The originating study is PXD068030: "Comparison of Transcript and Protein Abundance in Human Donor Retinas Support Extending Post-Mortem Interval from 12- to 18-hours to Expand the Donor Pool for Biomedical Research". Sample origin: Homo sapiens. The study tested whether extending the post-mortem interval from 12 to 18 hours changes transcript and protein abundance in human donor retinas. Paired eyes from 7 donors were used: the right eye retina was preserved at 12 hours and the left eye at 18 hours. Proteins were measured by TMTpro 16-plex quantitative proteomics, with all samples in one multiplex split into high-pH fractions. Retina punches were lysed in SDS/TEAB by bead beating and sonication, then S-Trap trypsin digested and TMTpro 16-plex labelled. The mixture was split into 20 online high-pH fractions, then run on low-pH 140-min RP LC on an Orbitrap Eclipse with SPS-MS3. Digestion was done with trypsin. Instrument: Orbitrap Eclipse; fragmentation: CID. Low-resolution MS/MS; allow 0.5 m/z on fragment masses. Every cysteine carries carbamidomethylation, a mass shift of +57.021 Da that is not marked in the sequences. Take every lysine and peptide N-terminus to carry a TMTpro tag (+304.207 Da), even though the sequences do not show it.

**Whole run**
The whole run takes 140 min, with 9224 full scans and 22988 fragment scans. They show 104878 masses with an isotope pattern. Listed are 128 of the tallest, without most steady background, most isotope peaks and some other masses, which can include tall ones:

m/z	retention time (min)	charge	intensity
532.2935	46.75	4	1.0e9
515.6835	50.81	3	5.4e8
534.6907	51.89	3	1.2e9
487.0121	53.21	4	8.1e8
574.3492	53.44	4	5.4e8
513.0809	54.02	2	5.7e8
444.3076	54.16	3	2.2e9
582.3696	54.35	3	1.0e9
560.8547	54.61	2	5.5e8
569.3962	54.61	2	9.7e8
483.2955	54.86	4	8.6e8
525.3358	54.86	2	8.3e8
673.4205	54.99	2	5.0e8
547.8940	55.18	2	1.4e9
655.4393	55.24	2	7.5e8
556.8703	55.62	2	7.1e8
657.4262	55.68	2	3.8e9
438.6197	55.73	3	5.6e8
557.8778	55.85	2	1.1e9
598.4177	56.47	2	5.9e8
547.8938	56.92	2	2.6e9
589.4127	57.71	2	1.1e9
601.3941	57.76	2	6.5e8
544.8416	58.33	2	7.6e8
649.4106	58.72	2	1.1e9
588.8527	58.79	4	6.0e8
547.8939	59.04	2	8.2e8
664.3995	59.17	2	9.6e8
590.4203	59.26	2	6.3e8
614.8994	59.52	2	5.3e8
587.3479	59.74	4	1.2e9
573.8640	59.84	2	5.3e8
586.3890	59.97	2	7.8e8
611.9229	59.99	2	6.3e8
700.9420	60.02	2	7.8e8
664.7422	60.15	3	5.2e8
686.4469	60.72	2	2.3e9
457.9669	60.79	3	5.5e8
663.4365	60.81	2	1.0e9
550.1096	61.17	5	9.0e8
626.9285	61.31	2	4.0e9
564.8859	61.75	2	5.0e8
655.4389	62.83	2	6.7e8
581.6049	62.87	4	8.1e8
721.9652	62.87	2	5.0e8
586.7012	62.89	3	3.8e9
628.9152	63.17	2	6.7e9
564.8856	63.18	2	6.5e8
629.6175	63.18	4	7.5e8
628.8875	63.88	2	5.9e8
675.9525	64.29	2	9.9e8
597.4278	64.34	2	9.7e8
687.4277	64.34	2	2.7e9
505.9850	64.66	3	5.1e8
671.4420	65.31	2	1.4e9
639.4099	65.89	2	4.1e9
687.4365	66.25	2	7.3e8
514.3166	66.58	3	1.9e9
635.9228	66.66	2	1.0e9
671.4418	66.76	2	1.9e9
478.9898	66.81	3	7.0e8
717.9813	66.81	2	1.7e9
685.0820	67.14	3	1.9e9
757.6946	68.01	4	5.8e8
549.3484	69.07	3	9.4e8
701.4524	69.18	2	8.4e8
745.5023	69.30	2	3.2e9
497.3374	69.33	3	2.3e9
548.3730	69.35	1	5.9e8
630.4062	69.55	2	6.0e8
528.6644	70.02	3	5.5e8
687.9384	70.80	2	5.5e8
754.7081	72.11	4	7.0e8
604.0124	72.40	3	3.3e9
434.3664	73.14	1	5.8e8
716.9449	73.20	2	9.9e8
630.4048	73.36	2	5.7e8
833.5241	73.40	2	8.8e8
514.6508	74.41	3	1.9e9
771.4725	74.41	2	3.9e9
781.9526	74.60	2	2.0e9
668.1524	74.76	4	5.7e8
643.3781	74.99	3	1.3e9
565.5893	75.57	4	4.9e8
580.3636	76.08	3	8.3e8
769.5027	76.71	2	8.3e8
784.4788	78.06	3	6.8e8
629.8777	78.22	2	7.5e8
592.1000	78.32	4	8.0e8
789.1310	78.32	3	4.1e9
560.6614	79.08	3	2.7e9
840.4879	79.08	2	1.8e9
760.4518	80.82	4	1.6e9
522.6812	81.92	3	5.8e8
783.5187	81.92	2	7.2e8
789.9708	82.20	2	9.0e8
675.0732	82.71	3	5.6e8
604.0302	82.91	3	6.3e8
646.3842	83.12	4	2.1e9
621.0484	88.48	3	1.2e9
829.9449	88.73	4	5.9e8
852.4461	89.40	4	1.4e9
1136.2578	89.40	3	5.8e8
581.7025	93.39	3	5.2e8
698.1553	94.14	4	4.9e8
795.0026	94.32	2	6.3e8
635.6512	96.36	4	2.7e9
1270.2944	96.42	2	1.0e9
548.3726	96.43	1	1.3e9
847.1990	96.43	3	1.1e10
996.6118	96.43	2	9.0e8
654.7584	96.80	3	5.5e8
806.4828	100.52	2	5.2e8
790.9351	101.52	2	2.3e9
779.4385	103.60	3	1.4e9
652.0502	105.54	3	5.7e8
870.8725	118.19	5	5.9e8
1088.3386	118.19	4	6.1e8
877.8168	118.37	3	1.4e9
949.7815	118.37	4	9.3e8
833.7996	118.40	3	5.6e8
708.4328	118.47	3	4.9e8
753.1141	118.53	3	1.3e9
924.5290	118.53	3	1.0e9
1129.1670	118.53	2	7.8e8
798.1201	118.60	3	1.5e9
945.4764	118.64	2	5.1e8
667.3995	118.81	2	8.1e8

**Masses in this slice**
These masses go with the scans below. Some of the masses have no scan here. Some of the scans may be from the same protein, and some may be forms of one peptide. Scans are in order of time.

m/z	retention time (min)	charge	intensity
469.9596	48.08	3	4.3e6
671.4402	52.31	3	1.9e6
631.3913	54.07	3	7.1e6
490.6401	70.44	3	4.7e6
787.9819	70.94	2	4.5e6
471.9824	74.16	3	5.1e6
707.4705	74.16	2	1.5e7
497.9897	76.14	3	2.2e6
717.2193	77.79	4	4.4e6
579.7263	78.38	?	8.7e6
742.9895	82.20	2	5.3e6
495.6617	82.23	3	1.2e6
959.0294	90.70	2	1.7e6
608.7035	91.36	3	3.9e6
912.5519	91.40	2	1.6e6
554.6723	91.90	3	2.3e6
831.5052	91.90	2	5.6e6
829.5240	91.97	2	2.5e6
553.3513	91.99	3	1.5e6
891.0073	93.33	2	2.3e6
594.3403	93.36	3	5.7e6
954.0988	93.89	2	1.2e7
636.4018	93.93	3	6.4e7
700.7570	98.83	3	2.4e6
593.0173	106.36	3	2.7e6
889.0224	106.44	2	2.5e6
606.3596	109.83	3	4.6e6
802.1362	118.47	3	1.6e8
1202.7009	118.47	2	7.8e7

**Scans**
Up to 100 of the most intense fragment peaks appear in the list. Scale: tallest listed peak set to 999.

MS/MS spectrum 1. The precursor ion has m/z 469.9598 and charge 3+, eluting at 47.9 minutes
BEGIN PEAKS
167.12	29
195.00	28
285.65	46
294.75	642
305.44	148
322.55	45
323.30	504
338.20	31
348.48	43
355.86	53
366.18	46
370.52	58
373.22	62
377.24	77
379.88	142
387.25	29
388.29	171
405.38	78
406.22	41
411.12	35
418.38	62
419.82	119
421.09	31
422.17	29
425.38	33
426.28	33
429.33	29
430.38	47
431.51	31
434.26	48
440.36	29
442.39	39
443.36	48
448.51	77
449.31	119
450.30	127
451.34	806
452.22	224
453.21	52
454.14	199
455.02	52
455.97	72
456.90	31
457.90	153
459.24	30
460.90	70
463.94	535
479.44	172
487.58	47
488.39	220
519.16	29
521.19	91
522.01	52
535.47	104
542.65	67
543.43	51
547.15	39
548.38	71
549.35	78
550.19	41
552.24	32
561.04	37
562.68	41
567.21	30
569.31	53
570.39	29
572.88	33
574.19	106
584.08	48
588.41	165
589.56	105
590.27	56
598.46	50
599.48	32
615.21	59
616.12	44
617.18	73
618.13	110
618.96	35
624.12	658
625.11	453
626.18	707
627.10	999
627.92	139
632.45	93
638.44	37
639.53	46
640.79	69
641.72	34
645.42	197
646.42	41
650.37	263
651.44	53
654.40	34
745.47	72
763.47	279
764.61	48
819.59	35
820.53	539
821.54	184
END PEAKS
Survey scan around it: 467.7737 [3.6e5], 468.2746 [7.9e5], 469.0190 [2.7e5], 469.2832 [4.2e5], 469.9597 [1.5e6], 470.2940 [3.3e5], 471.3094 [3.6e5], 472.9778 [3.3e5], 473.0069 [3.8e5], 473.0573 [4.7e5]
Peptide: IMTLGHK [99%]
Fragment assignments: y1 451.34, y2++ 294.75, b5 820.53, prec-H2O+++ 463.94, y3++ 323.30, b4 763.47, b3 650.37, y1 13C 452.22, y3 645.42, b5 13C 821.54, b6++ 479.44, y2 588.41, y4++ 379.88, b3-H2O 632.45, b2 549.35, b1 418.38, b3 13C 651.44, b4 13C 764.61, y3 13C 646.42

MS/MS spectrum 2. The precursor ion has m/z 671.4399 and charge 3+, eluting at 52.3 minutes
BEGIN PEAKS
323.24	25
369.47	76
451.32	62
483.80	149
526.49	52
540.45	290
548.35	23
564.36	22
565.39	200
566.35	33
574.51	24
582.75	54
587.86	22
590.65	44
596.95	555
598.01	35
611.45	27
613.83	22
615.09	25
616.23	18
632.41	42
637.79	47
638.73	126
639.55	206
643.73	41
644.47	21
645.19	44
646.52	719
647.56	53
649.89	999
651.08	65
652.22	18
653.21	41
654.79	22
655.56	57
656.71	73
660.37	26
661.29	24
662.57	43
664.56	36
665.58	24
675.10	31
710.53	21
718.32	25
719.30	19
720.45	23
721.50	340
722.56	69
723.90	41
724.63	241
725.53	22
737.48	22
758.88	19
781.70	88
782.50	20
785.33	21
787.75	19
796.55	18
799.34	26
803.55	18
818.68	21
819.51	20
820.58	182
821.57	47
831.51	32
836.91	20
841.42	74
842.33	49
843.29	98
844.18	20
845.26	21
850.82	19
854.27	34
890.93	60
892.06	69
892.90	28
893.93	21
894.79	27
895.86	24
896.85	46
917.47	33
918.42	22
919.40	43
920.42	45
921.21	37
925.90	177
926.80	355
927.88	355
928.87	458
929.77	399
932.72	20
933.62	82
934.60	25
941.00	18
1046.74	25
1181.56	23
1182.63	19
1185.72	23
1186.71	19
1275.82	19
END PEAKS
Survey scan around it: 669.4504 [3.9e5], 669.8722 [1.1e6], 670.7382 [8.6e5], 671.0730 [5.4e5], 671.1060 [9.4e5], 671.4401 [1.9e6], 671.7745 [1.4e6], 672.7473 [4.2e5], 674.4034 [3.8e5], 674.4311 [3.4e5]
Peptide: KTQILVGVNK [99%]
Fragment assignments: b6++ or y3-H2O 646.52, b5++ 596.95, y4 721.50, b4++ 540.45, b8++ 724.63, y2 565.39, y5 820.58, b3++ 483.80, y9++ 638.73, b9++ 781.70, y6 933.62, y4 13C 722.56, y1 451.32, y3 664.56, y2 13C 566.35, y7 1046.74, y6 13C 934.60, b1 737.48, y9 1275.82

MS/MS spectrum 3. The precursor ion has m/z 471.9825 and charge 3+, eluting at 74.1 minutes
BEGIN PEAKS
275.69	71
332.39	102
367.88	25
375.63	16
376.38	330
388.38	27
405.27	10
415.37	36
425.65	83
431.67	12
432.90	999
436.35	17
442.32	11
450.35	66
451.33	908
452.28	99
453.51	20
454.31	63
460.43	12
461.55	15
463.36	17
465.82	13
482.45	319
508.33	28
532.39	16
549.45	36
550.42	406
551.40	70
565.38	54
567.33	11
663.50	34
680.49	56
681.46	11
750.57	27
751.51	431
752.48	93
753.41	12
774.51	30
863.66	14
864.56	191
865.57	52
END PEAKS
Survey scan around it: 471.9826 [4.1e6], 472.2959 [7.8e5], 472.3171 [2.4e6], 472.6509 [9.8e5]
Peptide: YVLALVK [98%]
Fragment assignments: b5++ 432.90, y1 451.33, b4 751.51, y2 550.42, b4++ 376.38, b6++ 482.45, b5 864.56, y3++ 332.39, y1 13C 452.28, b4 13C 752.48, y2++ 275.69, y2 13C 551.40, b3 680.49, b5 13C 865.57, b2-H2O 549.45, y3 663.50, b3 13C 681.46

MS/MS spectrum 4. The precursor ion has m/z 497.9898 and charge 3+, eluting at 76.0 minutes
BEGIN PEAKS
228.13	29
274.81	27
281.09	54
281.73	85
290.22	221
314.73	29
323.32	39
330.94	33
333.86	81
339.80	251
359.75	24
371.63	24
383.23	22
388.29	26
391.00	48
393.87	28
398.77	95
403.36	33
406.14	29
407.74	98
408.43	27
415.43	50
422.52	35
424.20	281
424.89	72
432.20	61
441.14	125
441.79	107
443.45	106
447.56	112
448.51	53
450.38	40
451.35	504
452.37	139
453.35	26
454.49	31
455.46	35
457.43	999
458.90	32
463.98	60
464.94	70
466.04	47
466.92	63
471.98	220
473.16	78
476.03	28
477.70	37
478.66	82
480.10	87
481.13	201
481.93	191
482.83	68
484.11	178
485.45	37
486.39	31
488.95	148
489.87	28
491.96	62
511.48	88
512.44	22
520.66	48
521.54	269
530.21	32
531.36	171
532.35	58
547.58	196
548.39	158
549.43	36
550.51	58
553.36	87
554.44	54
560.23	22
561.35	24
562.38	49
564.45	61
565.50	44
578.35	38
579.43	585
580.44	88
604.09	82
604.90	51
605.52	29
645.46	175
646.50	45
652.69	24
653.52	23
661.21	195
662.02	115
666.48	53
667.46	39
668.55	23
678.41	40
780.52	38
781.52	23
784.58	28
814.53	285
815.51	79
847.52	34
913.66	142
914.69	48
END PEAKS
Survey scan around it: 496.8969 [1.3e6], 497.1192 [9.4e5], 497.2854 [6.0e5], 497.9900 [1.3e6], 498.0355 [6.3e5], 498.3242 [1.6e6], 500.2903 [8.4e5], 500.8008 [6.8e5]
Peptide: LIPWVQK [85%]; or none of these [15%]
Fragment assignments: b5++ 457.43, y2 579.43, y1 451.35, b4 814.53, b6++ 521.54, y3++ 339.80, y2++ 290.22, b2 531.36, b5 913.66, y1 13C 452.37, b4++ 407.74, b4-H2O++ 398.77, y2 13C 580.44, b4 13C 815.51, b2 13C 532.35, b5 13C 914.69, y3 678.41

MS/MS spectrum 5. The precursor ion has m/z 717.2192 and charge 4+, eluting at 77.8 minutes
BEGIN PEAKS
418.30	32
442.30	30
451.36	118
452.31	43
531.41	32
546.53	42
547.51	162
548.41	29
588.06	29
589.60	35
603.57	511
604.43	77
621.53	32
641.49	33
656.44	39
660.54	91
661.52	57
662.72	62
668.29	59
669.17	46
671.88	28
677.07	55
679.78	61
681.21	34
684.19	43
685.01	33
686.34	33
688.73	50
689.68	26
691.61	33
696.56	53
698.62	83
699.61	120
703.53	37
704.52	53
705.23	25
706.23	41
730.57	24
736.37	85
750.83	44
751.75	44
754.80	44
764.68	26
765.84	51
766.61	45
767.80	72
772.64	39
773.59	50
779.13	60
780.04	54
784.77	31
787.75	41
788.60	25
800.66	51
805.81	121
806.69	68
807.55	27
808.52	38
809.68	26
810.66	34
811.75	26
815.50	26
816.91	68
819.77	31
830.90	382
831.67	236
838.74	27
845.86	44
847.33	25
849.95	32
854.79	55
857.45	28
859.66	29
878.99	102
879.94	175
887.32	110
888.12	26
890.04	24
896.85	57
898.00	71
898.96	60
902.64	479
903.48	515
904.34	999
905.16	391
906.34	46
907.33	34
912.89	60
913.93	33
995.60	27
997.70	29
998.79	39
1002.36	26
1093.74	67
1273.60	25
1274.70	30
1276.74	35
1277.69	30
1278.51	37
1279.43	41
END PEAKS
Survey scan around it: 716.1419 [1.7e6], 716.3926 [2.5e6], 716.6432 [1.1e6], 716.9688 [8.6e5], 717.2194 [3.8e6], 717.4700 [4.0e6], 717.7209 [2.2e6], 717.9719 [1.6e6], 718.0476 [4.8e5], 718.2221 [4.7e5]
Peptide: LLEIKPEVELPLKK [99%]
Fragment assignments: b5++ 603.57, b9++ or y9++ 830.90, y4++ 547.51, y1 451.36, b10++ 887.32, b3 660.54, y11+++ 736.37, y10+++ 698.62, y4 1093.74, y1 13C 452.31, b1 418.30, b2 531.41

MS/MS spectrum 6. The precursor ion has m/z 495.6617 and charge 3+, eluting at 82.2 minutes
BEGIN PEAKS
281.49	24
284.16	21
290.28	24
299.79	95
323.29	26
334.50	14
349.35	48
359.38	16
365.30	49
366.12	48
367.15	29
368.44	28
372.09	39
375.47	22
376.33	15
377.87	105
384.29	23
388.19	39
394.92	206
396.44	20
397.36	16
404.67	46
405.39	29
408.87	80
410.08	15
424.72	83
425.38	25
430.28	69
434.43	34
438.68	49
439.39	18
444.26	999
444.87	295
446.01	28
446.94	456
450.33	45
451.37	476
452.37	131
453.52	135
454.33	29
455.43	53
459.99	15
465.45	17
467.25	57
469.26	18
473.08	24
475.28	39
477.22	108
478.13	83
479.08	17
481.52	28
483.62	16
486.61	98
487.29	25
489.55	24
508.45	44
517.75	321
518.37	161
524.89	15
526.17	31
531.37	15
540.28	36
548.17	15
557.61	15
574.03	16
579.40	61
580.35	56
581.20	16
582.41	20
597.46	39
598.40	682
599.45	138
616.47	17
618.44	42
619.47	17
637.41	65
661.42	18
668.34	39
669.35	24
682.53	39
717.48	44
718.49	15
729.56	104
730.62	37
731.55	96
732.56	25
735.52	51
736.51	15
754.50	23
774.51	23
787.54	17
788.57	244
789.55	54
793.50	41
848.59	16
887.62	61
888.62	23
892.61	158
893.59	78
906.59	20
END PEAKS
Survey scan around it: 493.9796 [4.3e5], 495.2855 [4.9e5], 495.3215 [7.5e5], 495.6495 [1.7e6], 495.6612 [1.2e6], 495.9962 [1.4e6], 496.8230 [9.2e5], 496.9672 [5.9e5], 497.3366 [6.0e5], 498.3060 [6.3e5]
Peptide: SLLIGVFK [98%]
Fragment assignments: b6++ 444.26, y2 598.40, y1 451.37, b7++ 517.75, b5 788.57, b5++ 394.92, y2 13C 599.45, y1 13C 452.37, y4++ 377.87, b4 731.55, y2++ 299.79, b6 887.62, b5 13C 789.55, b3 618.44, b4 13C 732.56, y4 754.50, b6 13C 888.62, b3 13C 619.47

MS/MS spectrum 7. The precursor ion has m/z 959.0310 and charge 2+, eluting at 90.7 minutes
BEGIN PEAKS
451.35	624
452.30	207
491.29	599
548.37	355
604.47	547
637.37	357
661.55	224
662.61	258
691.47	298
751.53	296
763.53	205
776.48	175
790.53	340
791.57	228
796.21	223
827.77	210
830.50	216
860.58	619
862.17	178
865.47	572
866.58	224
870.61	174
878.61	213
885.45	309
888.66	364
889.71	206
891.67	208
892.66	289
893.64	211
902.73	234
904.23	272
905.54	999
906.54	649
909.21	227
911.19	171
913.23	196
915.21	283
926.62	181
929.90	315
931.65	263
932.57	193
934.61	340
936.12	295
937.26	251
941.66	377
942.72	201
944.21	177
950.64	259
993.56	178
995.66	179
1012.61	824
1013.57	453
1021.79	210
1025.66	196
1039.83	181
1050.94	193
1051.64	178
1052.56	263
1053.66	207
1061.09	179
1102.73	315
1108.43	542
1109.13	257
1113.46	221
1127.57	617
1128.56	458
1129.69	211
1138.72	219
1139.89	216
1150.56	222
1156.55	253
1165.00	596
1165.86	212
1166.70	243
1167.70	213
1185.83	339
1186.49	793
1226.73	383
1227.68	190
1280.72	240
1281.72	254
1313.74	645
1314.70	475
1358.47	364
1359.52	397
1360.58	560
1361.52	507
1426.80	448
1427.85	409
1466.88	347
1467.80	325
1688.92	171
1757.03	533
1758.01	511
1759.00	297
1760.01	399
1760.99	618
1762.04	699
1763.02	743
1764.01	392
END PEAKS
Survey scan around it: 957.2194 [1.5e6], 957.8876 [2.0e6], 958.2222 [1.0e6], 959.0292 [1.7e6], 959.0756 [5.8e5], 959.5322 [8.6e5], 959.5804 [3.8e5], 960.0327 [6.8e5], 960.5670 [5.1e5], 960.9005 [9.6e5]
Peptide: WLSVDFNNWK [99%]
Fragment assignments: b5 905.54, y5 1012.61, b5 13C 906.54, y8 1313.74, y1 451.35, y6 1127.57, b1 491.29, y4 865.47, b2 604.47, y8 13C 1314.70, y6 13C 1128.56, y5 13C 1013.57, y9 1426.80, y9 13C 1427.85, y7 1226.73, y2 637.37, b9 1466.88, b4 790.53, b9 13C 1467.80, b3 691.47, y3 751.53, b6 1052.56, b7 1166.70, b8 1280.72, y4 13C 866.58, b7 13C 1167.70, y1 13C 452.30, b6 13C 1053.66, y7 13C 1227.68

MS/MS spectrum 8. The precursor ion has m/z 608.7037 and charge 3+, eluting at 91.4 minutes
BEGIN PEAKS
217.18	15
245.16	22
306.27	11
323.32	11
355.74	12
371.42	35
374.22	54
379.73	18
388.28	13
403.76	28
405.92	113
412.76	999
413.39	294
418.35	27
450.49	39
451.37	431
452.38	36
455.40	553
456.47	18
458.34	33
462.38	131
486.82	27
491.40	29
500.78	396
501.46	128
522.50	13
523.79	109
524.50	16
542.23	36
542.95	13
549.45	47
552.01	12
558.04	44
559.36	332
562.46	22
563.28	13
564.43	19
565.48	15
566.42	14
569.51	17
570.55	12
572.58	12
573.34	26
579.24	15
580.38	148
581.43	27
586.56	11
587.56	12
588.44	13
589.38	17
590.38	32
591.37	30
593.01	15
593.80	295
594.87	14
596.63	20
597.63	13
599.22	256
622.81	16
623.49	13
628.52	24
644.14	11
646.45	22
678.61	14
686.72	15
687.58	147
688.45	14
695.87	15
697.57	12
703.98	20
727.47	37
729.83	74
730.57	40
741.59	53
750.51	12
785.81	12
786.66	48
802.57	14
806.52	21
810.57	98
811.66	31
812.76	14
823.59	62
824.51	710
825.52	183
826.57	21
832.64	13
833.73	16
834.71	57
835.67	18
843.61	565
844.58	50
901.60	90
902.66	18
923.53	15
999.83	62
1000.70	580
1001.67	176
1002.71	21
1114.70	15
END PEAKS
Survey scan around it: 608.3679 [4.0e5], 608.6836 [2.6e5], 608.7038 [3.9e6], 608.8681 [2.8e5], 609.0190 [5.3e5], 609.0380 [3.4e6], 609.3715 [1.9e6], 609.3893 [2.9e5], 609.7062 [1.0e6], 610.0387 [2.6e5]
Peptide: IPLLCVPFEK [99%]
Fragment assignments: y4++ 412.76, y4 824.51, b6 1000.70, y1 451.37, b6++ 500.78, y7++ 599.22, y4 13C 825.52, b6 13C 1001.67, y2 580.38, b9++ 687.58, y5++ 462.38, b5 901.60, b4 741.59, b7++ 549.45, y3 727.47, y1 13C 452.38, b1 418.35, y2 13C 581.43, b3 628.52, y2-H2O 562.46, y8-H2O++ 646.45, y4-H2O 806.52, b5 13C 902.66

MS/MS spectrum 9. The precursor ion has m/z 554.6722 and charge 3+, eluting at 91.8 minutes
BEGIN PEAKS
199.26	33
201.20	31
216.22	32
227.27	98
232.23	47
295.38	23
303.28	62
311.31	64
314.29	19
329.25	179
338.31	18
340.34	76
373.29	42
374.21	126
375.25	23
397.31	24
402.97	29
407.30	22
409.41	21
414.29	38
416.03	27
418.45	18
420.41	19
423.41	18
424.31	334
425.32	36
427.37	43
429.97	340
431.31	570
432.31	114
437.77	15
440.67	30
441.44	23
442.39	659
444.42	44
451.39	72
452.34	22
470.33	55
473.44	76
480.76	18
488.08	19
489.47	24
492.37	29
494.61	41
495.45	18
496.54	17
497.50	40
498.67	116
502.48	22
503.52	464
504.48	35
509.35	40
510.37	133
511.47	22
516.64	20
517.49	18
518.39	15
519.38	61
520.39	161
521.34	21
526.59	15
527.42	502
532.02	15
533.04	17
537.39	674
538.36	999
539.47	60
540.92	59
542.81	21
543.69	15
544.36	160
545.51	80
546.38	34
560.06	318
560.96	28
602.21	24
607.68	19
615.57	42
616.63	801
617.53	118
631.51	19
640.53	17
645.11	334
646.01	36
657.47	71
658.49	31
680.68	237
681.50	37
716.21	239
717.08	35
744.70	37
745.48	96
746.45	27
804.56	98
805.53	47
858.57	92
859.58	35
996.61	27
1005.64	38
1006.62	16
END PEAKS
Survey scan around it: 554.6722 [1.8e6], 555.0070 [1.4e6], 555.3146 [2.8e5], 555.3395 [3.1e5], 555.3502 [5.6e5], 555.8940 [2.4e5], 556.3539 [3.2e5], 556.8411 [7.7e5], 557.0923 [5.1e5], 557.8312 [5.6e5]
Peptide: VNLNIFLLGAAGR [99%]
Fragment assignments: b8++ 616.63, y5 431.31, b6++ 503.52, b5++ 429.97, b9++ 645.11, b7++ 560.06, b11++ 716.21, b10++ 680.68, y7++ 329.25, y6 544.36, y4 374.21, y5 13C 432.31, y8 804.56, b4 745.48, b5 858.57, y7 657.47, y3 303.28, y8 13C 805.53, y2 232.23, b6 1005.64, b5 13C 859.58, y7 13C 658.49, y8++ 402.97, b4 13C 746.45, y4 13C 375.25, b6 13C 1006.62

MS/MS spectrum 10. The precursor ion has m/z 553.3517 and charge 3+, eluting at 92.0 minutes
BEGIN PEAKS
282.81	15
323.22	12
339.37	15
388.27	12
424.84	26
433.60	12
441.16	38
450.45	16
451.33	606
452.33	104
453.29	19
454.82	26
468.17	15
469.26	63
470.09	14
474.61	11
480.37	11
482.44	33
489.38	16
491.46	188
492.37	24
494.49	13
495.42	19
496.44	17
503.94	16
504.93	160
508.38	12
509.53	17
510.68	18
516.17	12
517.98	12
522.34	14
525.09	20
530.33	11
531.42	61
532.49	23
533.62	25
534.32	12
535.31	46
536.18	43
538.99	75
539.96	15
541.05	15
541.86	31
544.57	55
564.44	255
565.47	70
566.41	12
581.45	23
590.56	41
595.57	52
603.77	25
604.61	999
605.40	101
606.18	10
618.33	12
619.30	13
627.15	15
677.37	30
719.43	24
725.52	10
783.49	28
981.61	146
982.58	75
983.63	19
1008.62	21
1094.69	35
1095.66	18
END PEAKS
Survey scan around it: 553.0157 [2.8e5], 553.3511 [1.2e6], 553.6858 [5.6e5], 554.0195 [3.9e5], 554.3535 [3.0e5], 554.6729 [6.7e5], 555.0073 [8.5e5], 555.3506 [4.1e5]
Peptide: LLSTFDLIK [98%]
Fragment assignments: b8++ 604.61, y1 451.33, y2 564.44, b6++ 491.46, b6 981.61, y1 13C 452.33, b7-H2O++ 538.99, b6 13C 982.58, y2 13C 565.47, b2 531.42, b8-H2O++ 595.57, b7 1094.69, b6-H2O++ 482.44, b5-H2O++ 424.84, b4 719.43, b2 13C 532.49, b7 13C 1095.66

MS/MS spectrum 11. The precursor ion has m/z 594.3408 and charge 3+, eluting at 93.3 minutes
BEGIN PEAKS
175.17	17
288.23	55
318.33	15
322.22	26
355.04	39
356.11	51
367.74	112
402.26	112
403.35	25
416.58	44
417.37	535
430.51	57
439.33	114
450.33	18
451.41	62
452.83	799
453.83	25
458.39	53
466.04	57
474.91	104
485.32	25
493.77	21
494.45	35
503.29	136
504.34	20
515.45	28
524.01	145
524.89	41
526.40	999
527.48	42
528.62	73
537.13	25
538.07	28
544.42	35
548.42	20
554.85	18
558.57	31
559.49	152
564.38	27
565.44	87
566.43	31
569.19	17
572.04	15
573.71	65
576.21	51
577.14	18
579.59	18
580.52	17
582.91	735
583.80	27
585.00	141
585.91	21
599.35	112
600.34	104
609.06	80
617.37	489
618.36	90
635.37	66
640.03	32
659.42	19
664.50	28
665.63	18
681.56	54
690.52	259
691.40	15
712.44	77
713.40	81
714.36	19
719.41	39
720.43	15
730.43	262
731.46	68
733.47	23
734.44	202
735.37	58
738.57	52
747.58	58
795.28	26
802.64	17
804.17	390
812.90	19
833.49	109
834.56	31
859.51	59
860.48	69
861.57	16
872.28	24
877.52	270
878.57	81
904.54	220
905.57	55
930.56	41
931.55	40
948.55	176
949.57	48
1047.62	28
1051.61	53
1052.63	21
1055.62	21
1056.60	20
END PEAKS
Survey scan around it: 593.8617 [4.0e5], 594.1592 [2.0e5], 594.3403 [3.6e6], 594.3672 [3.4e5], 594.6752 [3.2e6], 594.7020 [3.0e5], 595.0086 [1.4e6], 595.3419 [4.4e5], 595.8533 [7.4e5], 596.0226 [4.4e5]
Peptide: LGCVVAFLNTNIR [99%]
Fragment assignments: b7++ 526.40, b6++ 452.83, b8++ 582.91, b5++ 417.37, y5 617.37, b12++ 804.17, y7 877.52, y6 730.43, b10++ 690.52, b6 904.54, b4 734.44, y8 948.55, y4 503.29, y7++ 439.33, y5-H2O 599.35, y3 402.26, b4++ 367.74, b5 833.49, y8++ 474.91, y5 13C 618.36, y6-NH3 713.40, y7 13C 878.57, y6 13C 731.46, b3 635.37, b4 13C 735.37, b6 13C 905.57, y2 288.23, b7 1051.61, y8 13C 949.57, b5 13C 834.56, y9 1047.62, y3 13C 403.35, y4-H2O 485.32, b7 13C 1052.63, y4 13C 504.34, y6-NH3 13C 714.36, y1 175.17

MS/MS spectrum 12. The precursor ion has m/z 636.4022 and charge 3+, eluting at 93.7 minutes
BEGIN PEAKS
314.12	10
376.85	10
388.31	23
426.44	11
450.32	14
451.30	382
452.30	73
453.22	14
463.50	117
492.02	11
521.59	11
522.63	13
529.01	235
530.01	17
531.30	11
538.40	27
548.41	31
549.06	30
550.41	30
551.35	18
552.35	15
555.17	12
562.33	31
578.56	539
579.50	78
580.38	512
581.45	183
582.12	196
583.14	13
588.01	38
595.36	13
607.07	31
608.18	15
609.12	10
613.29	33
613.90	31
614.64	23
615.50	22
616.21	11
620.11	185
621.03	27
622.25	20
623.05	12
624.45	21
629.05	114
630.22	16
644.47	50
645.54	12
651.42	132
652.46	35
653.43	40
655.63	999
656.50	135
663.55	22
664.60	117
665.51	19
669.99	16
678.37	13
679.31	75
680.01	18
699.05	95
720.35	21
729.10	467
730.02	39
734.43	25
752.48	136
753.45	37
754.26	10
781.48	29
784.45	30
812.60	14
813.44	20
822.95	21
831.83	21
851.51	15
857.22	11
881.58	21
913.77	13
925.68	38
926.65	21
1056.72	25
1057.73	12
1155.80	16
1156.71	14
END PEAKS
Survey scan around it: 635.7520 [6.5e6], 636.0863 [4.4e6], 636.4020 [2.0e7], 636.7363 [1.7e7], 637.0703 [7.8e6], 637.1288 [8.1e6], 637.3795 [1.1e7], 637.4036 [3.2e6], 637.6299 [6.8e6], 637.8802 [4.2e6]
Peptide: ILIPALMVTAEK [99%]
Fragment assignments: b10-H2O++ 655.63, b8++ 578.56, y2 580.38, b11++ 729.10, y1 451.30, b7++ 529.01, b9-H2O++ 620.11, y2 13C 581.45, y4 752.48, y3 651.42, b10++ 664.60, b6++ 463.50, b9++ 629.05, y1 13C 452.30, b3 644.47, b6 925.68, y4 13C 753.45, y3 13C 652.46, y7++ 548.41, y2-H2O 562.33, b7 1056.72, y4-H2O 734.43, b6 13C 926.65, b7 13C 1057.73, b3 13C 645.54

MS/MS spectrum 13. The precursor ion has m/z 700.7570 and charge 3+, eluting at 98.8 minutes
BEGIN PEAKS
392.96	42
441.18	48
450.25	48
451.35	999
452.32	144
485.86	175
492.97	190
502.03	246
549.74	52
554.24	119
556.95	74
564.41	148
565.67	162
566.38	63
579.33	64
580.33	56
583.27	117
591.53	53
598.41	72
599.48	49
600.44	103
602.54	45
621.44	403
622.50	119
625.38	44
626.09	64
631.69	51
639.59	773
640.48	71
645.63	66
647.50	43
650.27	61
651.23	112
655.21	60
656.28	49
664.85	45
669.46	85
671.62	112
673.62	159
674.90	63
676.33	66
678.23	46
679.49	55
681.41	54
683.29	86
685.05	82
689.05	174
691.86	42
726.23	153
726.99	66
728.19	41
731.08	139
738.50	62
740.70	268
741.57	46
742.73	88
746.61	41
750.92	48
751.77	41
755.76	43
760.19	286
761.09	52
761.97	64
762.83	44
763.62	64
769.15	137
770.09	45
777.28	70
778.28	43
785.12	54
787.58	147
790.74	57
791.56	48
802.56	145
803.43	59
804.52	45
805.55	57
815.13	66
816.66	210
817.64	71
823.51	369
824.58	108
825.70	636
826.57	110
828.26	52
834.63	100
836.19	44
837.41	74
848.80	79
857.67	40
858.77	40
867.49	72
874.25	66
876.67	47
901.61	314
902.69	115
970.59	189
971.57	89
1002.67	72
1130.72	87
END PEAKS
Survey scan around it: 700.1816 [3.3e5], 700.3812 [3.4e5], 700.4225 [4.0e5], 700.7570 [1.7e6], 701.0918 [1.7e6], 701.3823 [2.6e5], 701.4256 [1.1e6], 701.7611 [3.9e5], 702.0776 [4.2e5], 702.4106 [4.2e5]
Peptide: ILASLVTQFN[Deamidated]SGLK [90%]
Fragment assignments: y1 451.35, b9++ 639.59, b13++ 825.70, y3 621.44, y5 823.51, b6 901.61, b12-H2O++ 760.19, b11++ 740.70, b7++ 502.03, b13-H2O++ 816.66, b7-H2O++ 492.97, y6 970.59, y6++ 485.86, y2 564.41, b5 802.56, y1 13C 452.32, b12++ 769.15, y3 13C 622.50, b6 13C 902.69, y5 13C 824.58, y8++ 600.44, y6 13C 971.57, b8 1130.72, b7 1002.67, b5 13C 803.43

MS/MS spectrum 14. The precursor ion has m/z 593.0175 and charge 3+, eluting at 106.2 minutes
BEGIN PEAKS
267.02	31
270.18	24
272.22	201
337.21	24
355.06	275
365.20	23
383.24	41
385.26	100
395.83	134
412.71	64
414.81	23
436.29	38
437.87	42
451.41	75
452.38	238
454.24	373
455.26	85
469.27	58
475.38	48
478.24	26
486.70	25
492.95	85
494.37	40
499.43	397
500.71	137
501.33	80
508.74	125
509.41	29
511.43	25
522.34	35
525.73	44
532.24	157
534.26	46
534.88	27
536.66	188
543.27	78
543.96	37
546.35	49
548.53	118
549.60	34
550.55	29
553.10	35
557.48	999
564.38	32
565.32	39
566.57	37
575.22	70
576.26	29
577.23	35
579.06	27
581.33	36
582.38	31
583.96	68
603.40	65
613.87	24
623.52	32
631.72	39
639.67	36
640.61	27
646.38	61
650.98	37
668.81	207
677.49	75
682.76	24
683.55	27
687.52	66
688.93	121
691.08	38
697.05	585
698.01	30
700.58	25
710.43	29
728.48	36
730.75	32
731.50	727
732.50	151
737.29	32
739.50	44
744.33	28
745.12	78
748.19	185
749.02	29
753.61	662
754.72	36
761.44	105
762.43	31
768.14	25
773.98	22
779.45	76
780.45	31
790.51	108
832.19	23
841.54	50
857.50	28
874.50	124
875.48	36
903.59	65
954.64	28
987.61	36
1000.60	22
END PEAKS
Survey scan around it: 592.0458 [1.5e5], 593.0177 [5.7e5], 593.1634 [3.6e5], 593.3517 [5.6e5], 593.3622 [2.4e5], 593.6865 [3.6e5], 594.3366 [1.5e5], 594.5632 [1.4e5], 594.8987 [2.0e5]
Peptide: LQMLIIDNFIPR [90%]
Fragment assignments: b7-H2O++ 557.48, b10++ 753.61, b9++ 697.05, b5++ 452.38, y2 272.22, y4 532.24, b4++ 395.83, b6++ 508.74, y7 874.50, b4 790.51, y6 761.44, y3 385.26, b3 677.49, b5 903.59, y5 646.38, b2 546.35, y8 987.61, y7 13C 875.48, y6 13C 762.43

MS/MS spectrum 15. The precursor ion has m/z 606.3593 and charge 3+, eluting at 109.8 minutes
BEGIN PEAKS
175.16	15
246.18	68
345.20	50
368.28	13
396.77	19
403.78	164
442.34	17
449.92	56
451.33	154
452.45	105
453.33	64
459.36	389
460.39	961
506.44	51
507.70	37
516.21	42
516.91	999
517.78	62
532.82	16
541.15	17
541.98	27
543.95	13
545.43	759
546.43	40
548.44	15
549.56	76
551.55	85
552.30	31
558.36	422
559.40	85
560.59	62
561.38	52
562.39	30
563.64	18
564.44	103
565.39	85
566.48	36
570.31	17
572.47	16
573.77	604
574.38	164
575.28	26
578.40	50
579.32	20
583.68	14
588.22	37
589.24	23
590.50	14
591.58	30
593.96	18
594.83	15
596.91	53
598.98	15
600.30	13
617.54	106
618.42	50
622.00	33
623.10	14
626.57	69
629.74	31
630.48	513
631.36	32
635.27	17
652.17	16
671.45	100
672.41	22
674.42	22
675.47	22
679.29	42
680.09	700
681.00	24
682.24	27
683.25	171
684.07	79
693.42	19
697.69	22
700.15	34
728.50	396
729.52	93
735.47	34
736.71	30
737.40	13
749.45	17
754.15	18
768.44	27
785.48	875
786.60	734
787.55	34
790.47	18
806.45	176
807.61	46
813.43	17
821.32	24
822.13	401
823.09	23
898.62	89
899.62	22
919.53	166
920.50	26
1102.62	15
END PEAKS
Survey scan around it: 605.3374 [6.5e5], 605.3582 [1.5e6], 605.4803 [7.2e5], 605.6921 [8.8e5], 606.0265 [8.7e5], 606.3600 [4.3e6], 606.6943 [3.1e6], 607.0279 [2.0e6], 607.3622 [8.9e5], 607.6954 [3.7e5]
Peptide: MDALALLGGLVNVAR [99%]
Fragment assignments: b7++ 516.91, b6++ 460.39, y8 785.48, b8++ 545.43, b11++ 680.09, b9++ 573.77, b10++ 630.48, y5 558.36, b14++ 822.13, y7 728.50, y4 459.36, b5 806.45, b6 919.53, b5++ 403.78, y6 671.45, y7 13C 729.52, y9 898.62, y5 13C 559.40, y2 246.18, y9++ 449.92, y10++ 506.44, y3 345.20, b5 13C 807.61, b4 735.47, y8-NH3 768.44, y11++ 541.98, b6 13C 920.50, y6 13C 672.41, y9 13C 899.62

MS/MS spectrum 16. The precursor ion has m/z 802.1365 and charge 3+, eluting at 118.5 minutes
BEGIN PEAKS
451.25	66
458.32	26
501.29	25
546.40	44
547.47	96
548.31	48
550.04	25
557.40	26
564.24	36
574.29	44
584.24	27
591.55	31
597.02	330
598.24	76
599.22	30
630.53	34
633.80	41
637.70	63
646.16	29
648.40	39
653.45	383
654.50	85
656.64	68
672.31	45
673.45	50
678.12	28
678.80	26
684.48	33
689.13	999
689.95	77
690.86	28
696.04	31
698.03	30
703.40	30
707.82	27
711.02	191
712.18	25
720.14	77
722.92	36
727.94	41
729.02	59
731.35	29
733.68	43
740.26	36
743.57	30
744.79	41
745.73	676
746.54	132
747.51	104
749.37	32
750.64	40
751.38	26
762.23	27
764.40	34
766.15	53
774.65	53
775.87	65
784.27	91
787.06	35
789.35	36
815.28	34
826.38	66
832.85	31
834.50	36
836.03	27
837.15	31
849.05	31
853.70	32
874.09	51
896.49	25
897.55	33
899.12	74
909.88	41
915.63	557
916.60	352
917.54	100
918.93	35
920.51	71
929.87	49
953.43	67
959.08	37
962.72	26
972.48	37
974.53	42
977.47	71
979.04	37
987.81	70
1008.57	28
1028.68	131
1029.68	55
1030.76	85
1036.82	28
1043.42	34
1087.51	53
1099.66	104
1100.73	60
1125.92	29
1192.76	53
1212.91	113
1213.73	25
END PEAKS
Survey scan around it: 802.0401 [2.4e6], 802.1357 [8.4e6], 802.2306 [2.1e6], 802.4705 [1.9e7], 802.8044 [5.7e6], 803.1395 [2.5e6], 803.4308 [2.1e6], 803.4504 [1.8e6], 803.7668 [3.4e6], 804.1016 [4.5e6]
Peptide: AAVFDLDGVLALPAVFGVLGR [90%]
Fragment assignments: b11++ 689.13, b12++ 745.73, y9 915.63, b10++ 653.45, y9 13C 916.60, b9++ 597.02, y10 1028.68, y12 1212.91, y7 747.51, y11 1099.66, b8++ 547.47, b18++ 1030.76, y11 13C 1100.73, y10 13C 1029.68, b9 1192.76, b3 546.40, y6 648.40, y5 501.29, y12 13C 1213.73

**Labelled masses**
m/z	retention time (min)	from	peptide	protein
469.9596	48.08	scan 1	IMTLGHK	KIF3A
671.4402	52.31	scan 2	KTQILVGVNK	BCHE
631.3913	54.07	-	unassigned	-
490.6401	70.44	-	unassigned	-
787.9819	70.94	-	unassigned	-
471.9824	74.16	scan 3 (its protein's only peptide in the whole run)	YVLALVK	RBM26 (rests on one peptide)
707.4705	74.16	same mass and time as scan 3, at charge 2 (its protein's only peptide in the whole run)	YVLALVK	RBM26 (rests on one peptide)
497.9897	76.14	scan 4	LIPWVQK	PHB1 (or a close relative)
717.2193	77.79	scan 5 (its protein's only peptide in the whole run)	LLEIKPEVELPLKK	DPF3 (rests on one peptide)
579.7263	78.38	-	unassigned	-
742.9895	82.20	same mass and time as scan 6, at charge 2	SLLIGVFK	CHD6 (or a close relative)
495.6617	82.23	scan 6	SLLIGVFK	CHD6 (or a close relative)
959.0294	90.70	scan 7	WLSVDFNNWK	PTGES3
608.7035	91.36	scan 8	IPLLCVPFEK	TRAPPC9
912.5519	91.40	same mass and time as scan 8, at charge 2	IPLLCVPFEK	TRAPPC9
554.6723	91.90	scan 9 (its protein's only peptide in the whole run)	VNLNIFLLGAAGR	PROM1 (rests on one peptide)
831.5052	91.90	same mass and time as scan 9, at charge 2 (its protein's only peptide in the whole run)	VNLNIFLLGAAGR	PROM1 (rests on one peptide)
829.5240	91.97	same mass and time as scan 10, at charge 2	LLSTFDLIK	SLC27A6
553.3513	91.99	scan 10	LLSTFDLIK	SLC27A6
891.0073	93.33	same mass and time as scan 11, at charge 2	LGCVVAFLNTNIR	SLC27A6
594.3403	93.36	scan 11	LGCVVAFLNTNIR	SLC27A6
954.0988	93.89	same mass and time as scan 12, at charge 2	ILIPALMVTAEK	EPHX2
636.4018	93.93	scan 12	ILIPALMVTAEK	EPHX2
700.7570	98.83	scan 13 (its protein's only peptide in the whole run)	ILASLVTQFN[Deamidated]SGLK	SYMPK (rests on one peptide)
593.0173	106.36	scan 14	LQMLIIDNFIPR	KIF3A
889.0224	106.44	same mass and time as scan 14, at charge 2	LQMLIIDNFIPR	KIF3A
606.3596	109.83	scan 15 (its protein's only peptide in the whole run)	MDALALLGGLVNVAR	PAQR4 (rests on one peptide)
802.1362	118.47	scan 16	AAVFDLDGVLALPAVFGVLGR	EPHX2
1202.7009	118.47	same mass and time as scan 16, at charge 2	AAVFDLDGVLALPAVFGVLGR	EPHX2

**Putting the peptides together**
- Scans 1 and 14: 2 peptides of Kinesin-like protein KIF3A (KIF3A, Q9Y496). These scans cover residues 198-204 and 587-598 of its 699 residues.
- Scans 10 and 11: 2 peptides of Long-chain fatty acid transport protein 6 (SLC27A6, Q9Y2P4). These scans cover residues 128-140 and 389-397 of its 619 residues.
- Scans 12 and 16: 2 peptides of Bifunctional epoxide hydrolase 2 (EPHX2, P34913). These scans cover residues 5-25 and 484-495 of its 555 residues.